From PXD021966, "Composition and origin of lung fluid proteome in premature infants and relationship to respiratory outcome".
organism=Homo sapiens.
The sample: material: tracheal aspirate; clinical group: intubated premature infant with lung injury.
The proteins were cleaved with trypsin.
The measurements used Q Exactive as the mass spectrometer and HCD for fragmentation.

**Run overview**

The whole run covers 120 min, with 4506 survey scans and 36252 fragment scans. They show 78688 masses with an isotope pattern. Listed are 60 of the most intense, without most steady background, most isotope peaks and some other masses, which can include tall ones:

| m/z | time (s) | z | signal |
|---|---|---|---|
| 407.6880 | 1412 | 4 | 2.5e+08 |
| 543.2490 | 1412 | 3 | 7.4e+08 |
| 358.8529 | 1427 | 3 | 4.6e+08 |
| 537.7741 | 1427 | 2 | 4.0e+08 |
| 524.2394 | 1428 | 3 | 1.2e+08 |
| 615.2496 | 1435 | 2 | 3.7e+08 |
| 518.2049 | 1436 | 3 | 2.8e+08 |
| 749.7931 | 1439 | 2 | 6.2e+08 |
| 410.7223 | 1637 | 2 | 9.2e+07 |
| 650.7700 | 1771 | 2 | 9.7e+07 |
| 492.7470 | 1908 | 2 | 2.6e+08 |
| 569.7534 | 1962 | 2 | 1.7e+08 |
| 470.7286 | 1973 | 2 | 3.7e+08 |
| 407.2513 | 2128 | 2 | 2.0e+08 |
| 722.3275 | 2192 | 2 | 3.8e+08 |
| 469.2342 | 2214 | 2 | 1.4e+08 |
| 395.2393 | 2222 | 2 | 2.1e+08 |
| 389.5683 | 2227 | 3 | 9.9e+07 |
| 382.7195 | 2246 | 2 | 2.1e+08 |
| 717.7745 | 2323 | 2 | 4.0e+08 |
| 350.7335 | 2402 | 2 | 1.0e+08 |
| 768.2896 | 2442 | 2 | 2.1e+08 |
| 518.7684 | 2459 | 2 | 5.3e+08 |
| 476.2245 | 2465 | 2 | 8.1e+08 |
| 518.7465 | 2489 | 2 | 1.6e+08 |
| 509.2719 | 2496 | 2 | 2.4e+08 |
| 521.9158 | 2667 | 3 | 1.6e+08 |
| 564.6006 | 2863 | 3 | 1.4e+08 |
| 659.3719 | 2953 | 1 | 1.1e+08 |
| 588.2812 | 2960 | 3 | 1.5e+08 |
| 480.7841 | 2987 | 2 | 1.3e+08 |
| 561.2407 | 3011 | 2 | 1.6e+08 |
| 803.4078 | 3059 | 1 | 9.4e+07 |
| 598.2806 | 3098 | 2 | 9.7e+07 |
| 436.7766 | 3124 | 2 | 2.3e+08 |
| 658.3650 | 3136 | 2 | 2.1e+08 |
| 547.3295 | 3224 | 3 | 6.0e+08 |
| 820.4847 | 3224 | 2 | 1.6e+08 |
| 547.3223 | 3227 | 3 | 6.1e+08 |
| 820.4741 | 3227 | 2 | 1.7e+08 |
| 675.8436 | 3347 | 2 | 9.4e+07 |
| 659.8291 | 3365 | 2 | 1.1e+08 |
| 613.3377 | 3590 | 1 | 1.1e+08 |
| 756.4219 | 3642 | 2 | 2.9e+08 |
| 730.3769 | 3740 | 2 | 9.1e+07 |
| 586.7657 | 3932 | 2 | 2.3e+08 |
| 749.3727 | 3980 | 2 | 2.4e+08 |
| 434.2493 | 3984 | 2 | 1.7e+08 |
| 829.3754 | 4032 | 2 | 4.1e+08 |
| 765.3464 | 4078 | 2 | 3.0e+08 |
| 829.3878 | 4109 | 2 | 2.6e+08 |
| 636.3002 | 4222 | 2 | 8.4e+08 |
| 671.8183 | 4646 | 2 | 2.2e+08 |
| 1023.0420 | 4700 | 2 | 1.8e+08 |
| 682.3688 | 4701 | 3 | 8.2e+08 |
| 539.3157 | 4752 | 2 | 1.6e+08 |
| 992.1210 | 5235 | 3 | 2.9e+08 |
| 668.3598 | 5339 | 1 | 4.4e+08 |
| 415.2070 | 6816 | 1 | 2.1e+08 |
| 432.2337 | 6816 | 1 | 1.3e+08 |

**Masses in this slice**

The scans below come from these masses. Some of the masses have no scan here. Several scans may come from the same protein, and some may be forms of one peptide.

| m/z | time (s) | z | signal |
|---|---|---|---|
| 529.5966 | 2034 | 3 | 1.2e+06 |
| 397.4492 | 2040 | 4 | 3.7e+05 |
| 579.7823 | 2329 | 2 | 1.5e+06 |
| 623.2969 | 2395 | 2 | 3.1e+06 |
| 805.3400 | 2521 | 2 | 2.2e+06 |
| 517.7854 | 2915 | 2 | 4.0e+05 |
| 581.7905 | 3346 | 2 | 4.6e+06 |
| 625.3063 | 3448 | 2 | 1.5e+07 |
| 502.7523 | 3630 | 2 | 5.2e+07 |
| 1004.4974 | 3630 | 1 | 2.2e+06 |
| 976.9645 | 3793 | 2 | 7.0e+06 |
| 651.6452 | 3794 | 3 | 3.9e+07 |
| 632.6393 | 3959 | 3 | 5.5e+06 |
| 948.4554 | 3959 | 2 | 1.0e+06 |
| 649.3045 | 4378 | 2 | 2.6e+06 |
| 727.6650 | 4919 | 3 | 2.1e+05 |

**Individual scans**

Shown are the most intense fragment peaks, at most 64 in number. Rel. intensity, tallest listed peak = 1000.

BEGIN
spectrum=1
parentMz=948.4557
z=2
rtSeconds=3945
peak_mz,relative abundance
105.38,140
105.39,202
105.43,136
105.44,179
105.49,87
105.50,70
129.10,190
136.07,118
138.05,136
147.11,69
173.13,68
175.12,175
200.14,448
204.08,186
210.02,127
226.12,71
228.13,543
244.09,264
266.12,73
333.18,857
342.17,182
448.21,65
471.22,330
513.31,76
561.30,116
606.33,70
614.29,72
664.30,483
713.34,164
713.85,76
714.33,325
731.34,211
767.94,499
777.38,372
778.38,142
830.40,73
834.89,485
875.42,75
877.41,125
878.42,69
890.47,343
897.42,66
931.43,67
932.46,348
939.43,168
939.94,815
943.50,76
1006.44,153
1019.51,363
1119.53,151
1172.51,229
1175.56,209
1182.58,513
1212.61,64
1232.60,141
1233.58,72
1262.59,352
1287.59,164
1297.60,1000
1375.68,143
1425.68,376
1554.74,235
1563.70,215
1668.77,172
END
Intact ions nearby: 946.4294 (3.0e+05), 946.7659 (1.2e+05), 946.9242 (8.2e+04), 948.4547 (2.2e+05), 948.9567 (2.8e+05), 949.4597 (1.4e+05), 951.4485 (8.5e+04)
Putative IDs:
#1 NLNEKDYELLCLDGTR: very strong, 99%
Protein: Serotransferrin (TF, P02787)
Annotation:
1297.60: y(11)
333.18: y(3)
939.94: p-17^2
228.13: b(2)
1182.58: y(10)
834.89: y(14)^2
664.30: y(6)
200.14: a(2)
1425.68: y(12)
777.38: y(7)
1019.51: y(9)
890.47: y(8)
471.22: b(4)
714.33: b(6)
244.09: int NE
1554.74: y(13)
1563.70: b(13)
342.17: b(3)
175.12: y(1)
1668.77: y(14)
713.34: y(12)^2
1006.44: b(8)
1119.53: b(9)
1232.60: b(10)
877.41: b(7)
136.07: imm. Y
561.30: y(5)
448.21: y(4)

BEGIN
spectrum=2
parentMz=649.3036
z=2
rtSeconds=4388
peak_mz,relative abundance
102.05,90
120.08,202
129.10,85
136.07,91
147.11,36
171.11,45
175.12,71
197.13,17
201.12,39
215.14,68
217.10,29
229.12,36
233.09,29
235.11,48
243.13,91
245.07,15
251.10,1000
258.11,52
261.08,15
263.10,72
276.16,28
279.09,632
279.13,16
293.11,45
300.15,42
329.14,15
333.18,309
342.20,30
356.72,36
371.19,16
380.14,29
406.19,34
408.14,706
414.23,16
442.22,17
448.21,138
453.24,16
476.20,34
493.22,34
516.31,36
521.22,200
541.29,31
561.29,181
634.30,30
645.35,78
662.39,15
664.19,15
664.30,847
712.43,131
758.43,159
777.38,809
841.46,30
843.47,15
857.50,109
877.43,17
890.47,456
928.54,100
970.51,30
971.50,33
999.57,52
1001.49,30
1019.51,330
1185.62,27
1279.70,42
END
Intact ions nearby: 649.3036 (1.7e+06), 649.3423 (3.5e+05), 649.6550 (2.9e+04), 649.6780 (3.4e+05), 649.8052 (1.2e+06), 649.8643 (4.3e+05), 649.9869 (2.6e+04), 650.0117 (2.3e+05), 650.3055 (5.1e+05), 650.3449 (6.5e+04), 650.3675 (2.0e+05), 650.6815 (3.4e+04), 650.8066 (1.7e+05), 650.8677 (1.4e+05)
Compared with scan 1, the neutral mass is about 598.30 Da lighter. Recurring here: scan 1's y(1), y(3), y(4), y(5), y(6), y(7), y(8) and y(9). Moved by the same mass: scan 1's b(7) to 279.09 (b(2) here), b(8) to 408.14 (b(3) here), b(9) to 521.22 (b(4) here), b(10) to 634.30 (b(5) here).
Putative IDs:
#1 DYELLCLDGTR: very strong, 99%
Protein: Serotransferrin (TF, P02787)
Annotation:
251.10: a(2)
664.30: y(6)
777.38: y(7)
408.14: b(3)
279.09: b(2)
890.47: y(8)
1019.51: y(9)
333.18: y(3)
521.22: b(4)
561.29: y(5)
448.21: y(4)
136.07: imm. Y
243.13: int EL
102.05: imm. E
175.12: y(1)
215.14: int EL-28
293.11: int YE
201.12: int LD-28
229.12: int LD
493.22: a(4)
406.19: int YEL
634.30: b(5)
217.10: int LC
380.14: a(3)
276.16: y(2)
261.08: b(2)-18

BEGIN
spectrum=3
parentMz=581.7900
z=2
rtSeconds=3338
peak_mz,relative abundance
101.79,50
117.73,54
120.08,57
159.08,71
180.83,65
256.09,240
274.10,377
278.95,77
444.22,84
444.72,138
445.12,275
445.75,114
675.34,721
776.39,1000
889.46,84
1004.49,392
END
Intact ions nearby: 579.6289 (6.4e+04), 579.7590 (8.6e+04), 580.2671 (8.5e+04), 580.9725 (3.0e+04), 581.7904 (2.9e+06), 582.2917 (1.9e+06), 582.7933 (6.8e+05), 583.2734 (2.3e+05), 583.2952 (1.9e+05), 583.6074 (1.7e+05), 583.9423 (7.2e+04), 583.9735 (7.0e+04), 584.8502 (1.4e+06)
Putative IDs:
#1 ASDLTWDNLK: strong, 90%
Protein: Serotransferrin (TF, P02787)
Annotation:
776.39: y(6)
675.34: y(5)
1004.49: y(8)
274.10: b(3)
256.09: b(3)-18
889.46: y(7)
159.08: b(2)

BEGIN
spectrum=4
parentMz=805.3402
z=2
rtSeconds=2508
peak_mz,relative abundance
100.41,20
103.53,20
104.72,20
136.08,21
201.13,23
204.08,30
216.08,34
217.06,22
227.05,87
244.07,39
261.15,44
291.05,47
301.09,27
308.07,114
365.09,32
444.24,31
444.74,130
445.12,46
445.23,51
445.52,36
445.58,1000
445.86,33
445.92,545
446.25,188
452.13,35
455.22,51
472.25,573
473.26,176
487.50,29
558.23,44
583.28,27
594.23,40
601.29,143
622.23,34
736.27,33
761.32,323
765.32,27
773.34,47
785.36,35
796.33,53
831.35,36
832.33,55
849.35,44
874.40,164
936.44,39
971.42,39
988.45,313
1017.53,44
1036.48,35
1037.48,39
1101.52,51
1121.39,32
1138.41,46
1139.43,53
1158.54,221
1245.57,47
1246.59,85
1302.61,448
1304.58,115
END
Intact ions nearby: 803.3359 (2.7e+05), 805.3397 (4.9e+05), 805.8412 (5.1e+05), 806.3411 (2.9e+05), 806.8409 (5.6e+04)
Putative IDs:
#1 C(cam)M(ox)GSGLNLC(cam)EPNNK: very strong, 99%
Protein: Serotransferrin (TF, P02787)
Annotation:
472.25: y(4)
1302.61: y(12)
761.32: y(6)
988.45: y(8)
1158.54: y(10)
874.40: y(7)
601.29: y(5)
308.07: b(2)
832.33: b(8)-17
796.33: p-18^2
455.22: y(4)-17
1101.52: y(9)
773.34: p-64^2
1245.57: y(11)
1138.41: b(10)
558.23: b(6)-64
261.15: y(2)
849.35: b(8)
594.23: a(6)
971.42: y(8)-17
244.07: b(2)-64
831.35: b(8)-18
452.13: b(4)
622.23: b(6)
736.27: b(7)
365.09: b(3)
1121.39: b(10)-17
301.09: b(3)-64
583.28: y(5)-18

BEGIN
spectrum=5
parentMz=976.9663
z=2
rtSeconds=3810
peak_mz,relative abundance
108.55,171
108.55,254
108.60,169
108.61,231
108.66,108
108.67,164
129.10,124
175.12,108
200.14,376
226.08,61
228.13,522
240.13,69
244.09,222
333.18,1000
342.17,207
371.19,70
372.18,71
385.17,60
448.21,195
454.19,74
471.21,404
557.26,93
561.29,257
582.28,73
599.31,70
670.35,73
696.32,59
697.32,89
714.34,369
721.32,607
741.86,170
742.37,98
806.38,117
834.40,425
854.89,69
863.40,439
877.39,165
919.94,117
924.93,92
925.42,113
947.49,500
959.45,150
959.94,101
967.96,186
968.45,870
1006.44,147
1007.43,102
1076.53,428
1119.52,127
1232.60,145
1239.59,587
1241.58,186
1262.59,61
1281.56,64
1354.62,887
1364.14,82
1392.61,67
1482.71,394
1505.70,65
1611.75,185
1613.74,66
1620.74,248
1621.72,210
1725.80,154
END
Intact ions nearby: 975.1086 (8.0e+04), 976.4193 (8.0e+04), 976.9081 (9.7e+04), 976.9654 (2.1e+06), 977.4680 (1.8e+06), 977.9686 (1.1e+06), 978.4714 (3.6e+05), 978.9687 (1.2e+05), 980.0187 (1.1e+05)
Compared with scan 1, the neutral mass is about 57.02 Da heavier. Recurring here: scan 1's b(7), b(8), b(9), b(10), y(1), y(3), y(4) and y(5). Shifted by that mass: scan 1's b(13) to 1620.74, y(6) to 721.32, y(7) to 834.40, y(8) to 947.49, y(9) to 1076.53.
Putative IDs:
#1 NLNEKDYELLC(cam)LDGTR: very strong, 99%
Protein: Serotransferrin (TF, P02787)
Annotation:
333.18: y(3)
1354.62: y(11)
968.45: p-17^2
721.32: y(6)
1239.59: y(10)
228.13: b(2)
947.49: y(8)
863.40: y(14)^2
1076.53: y(9)
834.40: y(7)
471.21: b(4)
1482.71: y(12)
200.14: a(2)
714.34: b(6)
561.29: y(5)
1620.74: b(13)
244.09: int NE
342.17: b(3)
448.21: y(4)
967.96: p-18^2
1611.75: y(13)
741.86: y(12)^2
877.39: b(7)
1725.80: y(14)
1006.44: b(8)
1232.60: b(10)
1119.52: b(9)
806.38: y(13)^2
919.94: y(15)^2
175.12: y(1)
697.32: b(6)-17
454.19: b(4)-17
582.28: b(5)-17
372.18: int NEK
599.31: b(5)
854.89: y(14)-17^2
1505.70: b(12)
226.08: int NE-18
696.32: b(6)-18

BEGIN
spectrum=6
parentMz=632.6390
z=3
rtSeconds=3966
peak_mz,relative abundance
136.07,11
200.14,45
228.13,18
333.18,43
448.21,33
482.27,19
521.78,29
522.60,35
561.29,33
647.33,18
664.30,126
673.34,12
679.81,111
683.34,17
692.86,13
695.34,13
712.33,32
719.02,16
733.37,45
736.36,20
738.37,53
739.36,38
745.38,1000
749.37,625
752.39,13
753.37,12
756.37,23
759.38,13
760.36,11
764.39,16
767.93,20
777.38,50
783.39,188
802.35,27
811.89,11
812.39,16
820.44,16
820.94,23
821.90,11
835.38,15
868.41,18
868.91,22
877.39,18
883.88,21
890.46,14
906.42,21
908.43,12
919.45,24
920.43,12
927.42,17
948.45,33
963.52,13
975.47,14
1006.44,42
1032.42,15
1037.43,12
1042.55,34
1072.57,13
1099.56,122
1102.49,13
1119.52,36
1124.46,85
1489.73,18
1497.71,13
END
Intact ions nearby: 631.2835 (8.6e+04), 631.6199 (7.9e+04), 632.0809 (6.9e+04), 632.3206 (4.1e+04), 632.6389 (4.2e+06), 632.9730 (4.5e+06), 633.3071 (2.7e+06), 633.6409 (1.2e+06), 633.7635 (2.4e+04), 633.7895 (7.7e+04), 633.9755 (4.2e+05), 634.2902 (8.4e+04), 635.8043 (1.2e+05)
Same neutral mass as scan 1, at another charge and at about the same time. Recurring here: that scan's b(8), b(9), y(3), y(4), y(5), y(6), y(7) and y(8).
Putative IDs:
#1 NLNEKDYELLCLDGTR: strong, 90%
Protein: Serotransferrin (TF, P02787)
Annotation:
664.30: y(6)
777.38: y(7)
200.14: a(2)
333.18: y(3)
1006.44: b(8)
1119.52: b(9)
448.21: y(4)
561.29: y(5)
948.45: p^2
802.35: b(14)-17^2
228.13: b(2)
877.39: b(7)
890.46: y(8)
759.38: y(7)-18
1102.49: b(9)-17
760.36: y(7)-17
136.07: imm. Y

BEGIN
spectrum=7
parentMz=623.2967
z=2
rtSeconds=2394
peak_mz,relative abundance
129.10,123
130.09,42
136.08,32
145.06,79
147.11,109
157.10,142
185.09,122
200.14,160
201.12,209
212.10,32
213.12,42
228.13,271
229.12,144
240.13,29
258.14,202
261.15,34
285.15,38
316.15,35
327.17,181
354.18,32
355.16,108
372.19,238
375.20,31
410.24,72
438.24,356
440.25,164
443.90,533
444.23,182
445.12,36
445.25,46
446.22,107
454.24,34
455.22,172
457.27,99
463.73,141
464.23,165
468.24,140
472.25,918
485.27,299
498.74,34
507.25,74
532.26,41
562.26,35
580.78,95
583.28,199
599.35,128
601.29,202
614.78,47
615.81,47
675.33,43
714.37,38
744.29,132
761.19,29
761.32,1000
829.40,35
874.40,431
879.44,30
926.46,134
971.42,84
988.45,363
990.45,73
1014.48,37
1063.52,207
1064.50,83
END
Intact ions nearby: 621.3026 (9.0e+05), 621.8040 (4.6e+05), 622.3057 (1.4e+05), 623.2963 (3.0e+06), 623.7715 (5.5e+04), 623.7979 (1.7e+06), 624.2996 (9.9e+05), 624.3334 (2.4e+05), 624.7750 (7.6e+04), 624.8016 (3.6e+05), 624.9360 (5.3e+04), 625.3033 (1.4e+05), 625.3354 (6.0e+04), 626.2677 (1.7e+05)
Compared with scan 4, this peptide measures about 364.09 Da lighter. Recurring here: scan 4's y(2), y(4), y(5), y(6), y(7) and y(8). Moved by the same mass: that scan's b(6) to 258.14 (b(3) here), b(7) to 372.19 (b(4) here), b(8) to 485.27 (b(5) here).
Putative IDs:
#1 SGLNLC(cam)EPNNK: very strong, 99%
Protein: Serotransferrin (TF, P02787)
Annotation:
761.32: y(6)
472.25: y(4)
874.40: y(7)
988.45: y(8)
485.27: b(5)
228.13: int LN
372.19: b(4)
258.14: b(3)
601.29: y(5)
583.28: y(5)-18
455.22: y(4)-17
200.14: int LN-28
468.24: b(5)-17
744.29: y(6)-17
129.10: y(1)-18
147.11: y(1)
355.16: b(4)-17
457.27: a(5)
971.42: y(8)-17
145.06: b(2)
614.78: p-17^2
130.09: y(1)-17
285.15: int GLN
261.15: y(2)
212.10: int PN
354.18: b(4)-18
375.20: y(3)
240.13: b(3)-18

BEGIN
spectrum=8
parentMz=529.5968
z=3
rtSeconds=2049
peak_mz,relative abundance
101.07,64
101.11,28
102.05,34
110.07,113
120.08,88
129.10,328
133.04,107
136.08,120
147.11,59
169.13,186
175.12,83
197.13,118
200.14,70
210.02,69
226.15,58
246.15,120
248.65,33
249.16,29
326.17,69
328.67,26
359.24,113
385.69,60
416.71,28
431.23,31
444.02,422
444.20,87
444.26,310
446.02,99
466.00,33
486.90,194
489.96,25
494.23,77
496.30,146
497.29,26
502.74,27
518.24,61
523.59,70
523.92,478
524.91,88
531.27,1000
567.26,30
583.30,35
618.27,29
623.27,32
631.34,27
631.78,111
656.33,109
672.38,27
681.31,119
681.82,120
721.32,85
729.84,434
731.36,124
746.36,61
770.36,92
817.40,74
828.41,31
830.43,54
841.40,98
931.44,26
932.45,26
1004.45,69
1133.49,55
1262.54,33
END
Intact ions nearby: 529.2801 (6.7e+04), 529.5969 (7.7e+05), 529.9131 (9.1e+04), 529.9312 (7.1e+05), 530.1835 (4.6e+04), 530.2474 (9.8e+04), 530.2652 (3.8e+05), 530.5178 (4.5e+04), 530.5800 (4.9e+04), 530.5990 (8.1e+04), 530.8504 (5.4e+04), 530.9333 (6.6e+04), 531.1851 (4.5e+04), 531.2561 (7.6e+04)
Putative IDs:
#1 KPVEEYANC(cam)HLAR: very strong, 99%
Protein: Serotransferrin (TF, P02787)
Annotation:
523.92: p-17^3
729.84: y(12)^2
486.90: y(12)^3
169.13: int PV-28
496.30: y(4)
246.15: y(2)
681.82: y(11)^2 13C
136.08: imm. Y
681.31: y(11)^2
197.13: int PV
359.24: y(3)
110.07: imm. H
631.78: y(10)^2
656.33: y(5)
133.04: imm. C(cam)
841.40: y(7)
770.36: y(6)
721.32: y(12)-17^2
175.12: y(1)
494.23: y(8)-17^2
817.40: b(7)
523.59: p-18^3
326.17: int PVE
1004.45: y(8)
746.36: b(6)
385.69: y(6)^2
226.15: b(2)
1133.49: y(9)
583.30: b(5)
102.05: imm. E
248.65: y(4)^2
1262.54: y(10)
623.27: y(10)-17^2
567.26: y(9)^2
618.27: int PVEEY
101.11: a(1)
502.74: y(8)^2
932.45: b(8) 13C
931.44: b(8)
328.67: y(5)^2

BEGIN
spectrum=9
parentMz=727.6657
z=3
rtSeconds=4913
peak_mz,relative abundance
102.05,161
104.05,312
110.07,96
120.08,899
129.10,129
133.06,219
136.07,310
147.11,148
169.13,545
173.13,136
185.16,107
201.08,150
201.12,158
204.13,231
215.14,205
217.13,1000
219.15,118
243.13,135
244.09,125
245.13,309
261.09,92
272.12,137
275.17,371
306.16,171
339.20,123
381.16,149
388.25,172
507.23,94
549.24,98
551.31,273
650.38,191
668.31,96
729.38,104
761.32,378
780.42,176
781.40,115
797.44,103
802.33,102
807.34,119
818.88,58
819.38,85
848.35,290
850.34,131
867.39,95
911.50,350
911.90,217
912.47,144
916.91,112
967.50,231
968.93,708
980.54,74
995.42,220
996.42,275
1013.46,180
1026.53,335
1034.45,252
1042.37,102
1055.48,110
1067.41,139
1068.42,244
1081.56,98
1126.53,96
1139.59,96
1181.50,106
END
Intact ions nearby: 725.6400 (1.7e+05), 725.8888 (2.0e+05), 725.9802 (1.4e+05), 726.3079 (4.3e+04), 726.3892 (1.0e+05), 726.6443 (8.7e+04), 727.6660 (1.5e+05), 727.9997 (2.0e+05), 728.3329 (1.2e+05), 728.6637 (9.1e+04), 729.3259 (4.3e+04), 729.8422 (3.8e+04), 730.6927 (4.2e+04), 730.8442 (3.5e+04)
Putative IDs:
#1 IMNGEADAMSLDGGFVYIAGK + a sodium ion in place of a proton (+21.982 Da) (site open): strong, 90%
Protein: Serotransferrin (TF, P02787)
Annotation:
217.13: a(2)
120.08: imm. F
968.93: y(19)^2
275.17: y(3)
911.50: y(9)
104.05: imm. M
136.07: imm. Y
245.13: b(2)
551.31: y(5)
1034.45: y(20)^2
204.13: y(2)
911.90: y(18)^2
650.38: y(6)
780.42: y(7)-17
388.25: y(4)
102.05: imm. E
201.12: int SL
201.08: int EA
147.11: y(1)
173.13: int SL-28
129.10: y(1)-18
1042.37: b(10)
1139.59: y(11)
819.38: y(16)^2 13C
818.88: y(16)^2

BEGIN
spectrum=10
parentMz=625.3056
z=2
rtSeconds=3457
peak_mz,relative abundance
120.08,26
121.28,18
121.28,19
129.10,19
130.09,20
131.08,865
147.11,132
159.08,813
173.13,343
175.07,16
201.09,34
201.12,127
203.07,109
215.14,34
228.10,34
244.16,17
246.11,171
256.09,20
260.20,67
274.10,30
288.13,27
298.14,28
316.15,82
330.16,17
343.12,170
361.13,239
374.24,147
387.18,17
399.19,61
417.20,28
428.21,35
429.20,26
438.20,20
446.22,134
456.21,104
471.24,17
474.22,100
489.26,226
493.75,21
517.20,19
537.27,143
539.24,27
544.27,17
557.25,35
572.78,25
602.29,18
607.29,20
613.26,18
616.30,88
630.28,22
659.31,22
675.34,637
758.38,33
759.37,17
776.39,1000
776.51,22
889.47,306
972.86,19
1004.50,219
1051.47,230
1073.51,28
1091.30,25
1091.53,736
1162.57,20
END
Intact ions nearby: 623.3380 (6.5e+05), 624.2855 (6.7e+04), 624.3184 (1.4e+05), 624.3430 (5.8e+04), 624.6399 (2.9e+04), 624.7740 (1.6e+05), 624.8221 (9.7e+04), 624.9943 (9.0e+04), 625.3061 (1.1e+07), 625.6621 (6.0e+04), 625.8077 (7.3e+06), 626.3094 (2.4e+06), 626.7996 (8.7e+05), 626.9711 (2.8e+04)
Against scan 3, this peptide measures about 87.03 Da heavier. The peaks in common include scan 3's y(5), y(6), y(7) and y(8). Moved by the same mass: scan 3's b(2) to 246.11 (b(3) here), b(3) to 361.13 (b(4) here).
Putative IDs:
#1 SASDLTWDNLK: very strong, 99%
Protein: Serotransferrin (TF, P02787)
Annotation:
776.39: y(6)
131.08: a(2)
159.08: b(2)
1091.53: y(9)
675.34: y(5)
889.47: y(7)
361.13: b(4)
489.26: y(4)
1004.50: y(8)
246.11: b(3)
343.12: b(4)-18
374.24: y(3)
537.27: y(9)-18^2
446.22: a(5)
147.11: y(1)
203.07: int SD
456.21: b(5)-18
474.22: b(5)
616.30: p-18^2
316.15: int SDL
260.20: y(2)
557.25: b(6)-18
215.14: int LT
228.10: b(3)-18
758.38: y(6)-18
274.10: int ASD
1073.51: y(9)-18
417.20: int SDLT
298.14: int SDL-18
288.13: int TW
572.78: y(10)-18^2
493.75: y(8)-18^2
130.09: y(1)-17
256.09: int ASD-18
1162.57: y(10)
129.10: y(1)-18
517.20: int TWDN
759.37: y(6)-17
387.18: int ASDL
330.16: int DLT
175.07: int SD-28

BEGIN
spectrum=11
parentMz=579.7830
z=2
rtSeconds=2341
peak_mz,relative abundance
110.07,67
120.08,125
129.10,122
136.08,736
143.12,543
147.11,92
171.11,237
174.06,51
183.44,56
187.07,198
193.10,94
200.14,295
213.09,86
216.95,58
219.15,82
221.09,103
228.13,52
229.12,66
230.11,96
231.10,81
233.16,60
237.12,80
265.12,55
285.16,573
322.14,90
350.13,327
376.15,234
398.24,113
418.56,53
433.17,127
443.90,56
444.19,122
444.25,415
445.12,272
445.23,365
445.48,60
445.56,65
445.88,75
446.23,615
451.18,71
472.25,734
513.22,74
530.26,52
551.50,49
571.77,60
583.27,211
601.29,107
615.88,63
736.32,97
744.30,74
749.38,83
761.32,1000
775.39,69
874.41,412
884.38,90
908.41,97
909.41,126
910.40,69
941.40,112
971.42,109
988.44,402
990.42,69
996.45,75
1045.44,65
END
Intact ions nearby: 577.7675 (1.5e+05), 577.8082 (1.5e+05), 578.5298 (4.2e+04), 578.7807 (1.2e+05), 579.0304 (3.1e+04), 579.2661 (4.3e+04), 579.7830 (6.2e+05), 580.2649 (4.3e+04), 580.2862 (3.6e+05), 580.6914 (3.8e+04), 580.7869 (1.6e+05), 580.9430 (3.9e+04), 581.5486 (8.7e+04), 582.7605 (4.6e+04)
Against scan 7, this peptide measures about 87.03 Da lighter. Shared peaks include that scan's y(1), y(4), y(5), y(6), y(7) and y(8). Moved by the same mass: scan 7's b(3) to 171.11 (b(2) here), b(4) to 285.16 (b(3) here), b(5) to 398.24 (b(4) here).
Putative IDs:
#1 GLNLC(cam)EPNNK: very strong, 99%
Protein: Serotransferrin (TF, P02787)
Annotation:
761.32: y(6)
472.25: y(4)
285.16: b(3)
143.12: a(2)
874.41: y(7)
988.44: y(8)
200.14: int LN-28
171.11: b(2)
583.27: y(5)-18
129.10: y(1)-18
398.24: b(4)
971.42: y(8)-17
601.29: y(5)
147.11: y(1)
744.30: y(6)-17
228.13: int LN

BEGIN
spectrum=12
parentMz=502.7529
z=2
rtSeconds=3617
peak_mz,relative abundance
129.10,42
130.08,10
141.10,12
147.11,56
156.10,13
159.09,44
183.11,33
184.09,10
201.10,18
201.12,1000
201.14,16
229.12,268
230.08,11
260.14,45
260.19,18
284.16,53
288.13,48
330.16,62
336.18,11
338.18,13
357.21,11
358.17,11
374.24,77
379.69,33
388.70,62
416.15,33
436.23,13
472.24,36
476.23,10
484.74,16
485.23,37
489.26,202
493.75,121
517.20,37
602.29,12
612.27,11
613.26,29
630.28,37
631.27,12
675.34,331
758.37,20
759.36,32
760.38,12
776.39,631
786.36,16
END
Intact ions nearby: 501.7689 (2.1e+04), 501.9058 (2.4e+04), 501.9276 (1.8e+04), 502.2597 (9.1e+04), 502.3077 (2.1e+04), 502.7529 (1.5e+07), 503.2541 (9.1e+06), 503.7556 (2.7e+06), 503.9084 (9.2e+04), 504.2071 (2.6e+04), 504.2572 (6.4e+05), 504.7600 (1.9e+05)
Relative to scan 10, this peptide measures about 245.11 Da lighter. The peaks in common include that scan's y(1), y(2), y(3), y(4), y(5) and y(6). Moved by the same mass: that scan's b(5) to 229.12 (b(2) here).
Putative IDs:
#1 DLTWDNLK: very strong, 99%
Protein: Serotransferrin (TF, P02787)
Annotation:
201.12: a(2)
776.39: y(6)
675.34: y(5)
229.12: b(2)
489.26: y(4)
493.75: p-18^2
374.24: y(3)
388.70: y(6)^2
330.16: b(3)
147.11: y(1)
288.13: int TW
260.14: int TW-28
159.09: imm. W
129.10: y(1)-18
517.20: int TWDN
472.24: y(4)-17
416.15: int WDN
379.69: y(6)-18^2
759.36: y(6)-17
613.26: b(5)-18
260.19: y(2)
338.18: y(5)^2
436.23: y(7)-18^2
357.21: y(3)-17
230.08: int DN
130.08: y(1)-17

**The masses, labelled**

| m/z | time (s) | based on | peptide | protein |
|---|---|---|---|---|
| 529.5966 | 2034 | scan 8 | KPVEEYANC(cam)HLAR | TF |
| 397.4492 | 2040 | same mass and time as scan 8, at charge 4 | KPVEEYANC(cam)HLAR | TF |
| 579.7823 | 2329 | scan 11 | GLNLC(cam)EPNNK | TF |
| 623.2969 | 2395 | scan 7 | SGLNLC(cam)EPNNK | TF |
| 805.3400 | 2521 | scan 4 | C(cam)M(ox)GSGLNLC(cam)EPNNK | TF |
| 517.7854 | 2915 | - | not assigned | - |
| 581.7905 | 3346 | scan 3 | ASDLTWDNLK | TF |
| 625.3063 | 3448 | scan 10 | SASDLTWDNLK | TF |
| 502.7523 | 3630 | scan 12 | DLTWDNLK | TF |
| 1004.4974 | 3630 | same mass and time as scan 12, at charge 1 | DLTWDNLK | TF |
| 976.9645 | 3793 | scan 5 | NLNEKDYELLC(cam)LDGTR | TF |
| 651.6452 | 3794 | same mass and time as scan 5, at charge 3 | NLNEKDYELLC(cam)LDGTR | TF |
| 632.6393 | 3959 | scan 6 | NLNEKDYELLCLDGTR | TF |
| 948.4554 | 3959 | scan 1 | NLNEKDYELLCLDGTR | TF |
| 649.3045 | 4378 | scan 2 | DYELLCLDGTR | TF |
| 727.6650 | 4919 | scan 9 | IMNGEADAMSLDGGFVYIAGK + a sodium ion in place of a proton (+21.982 Da) (site open) | TF |

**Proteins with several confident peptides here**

- Scans 1, 2, 3, 4, 5, 6, 7, 8, 9, 10, 11 and 12: 10 peptides of Serotransferrin (TF, P02787). These scans cover residues 400-420, 454-464, 517-530 and 572-600 of its 698 residues.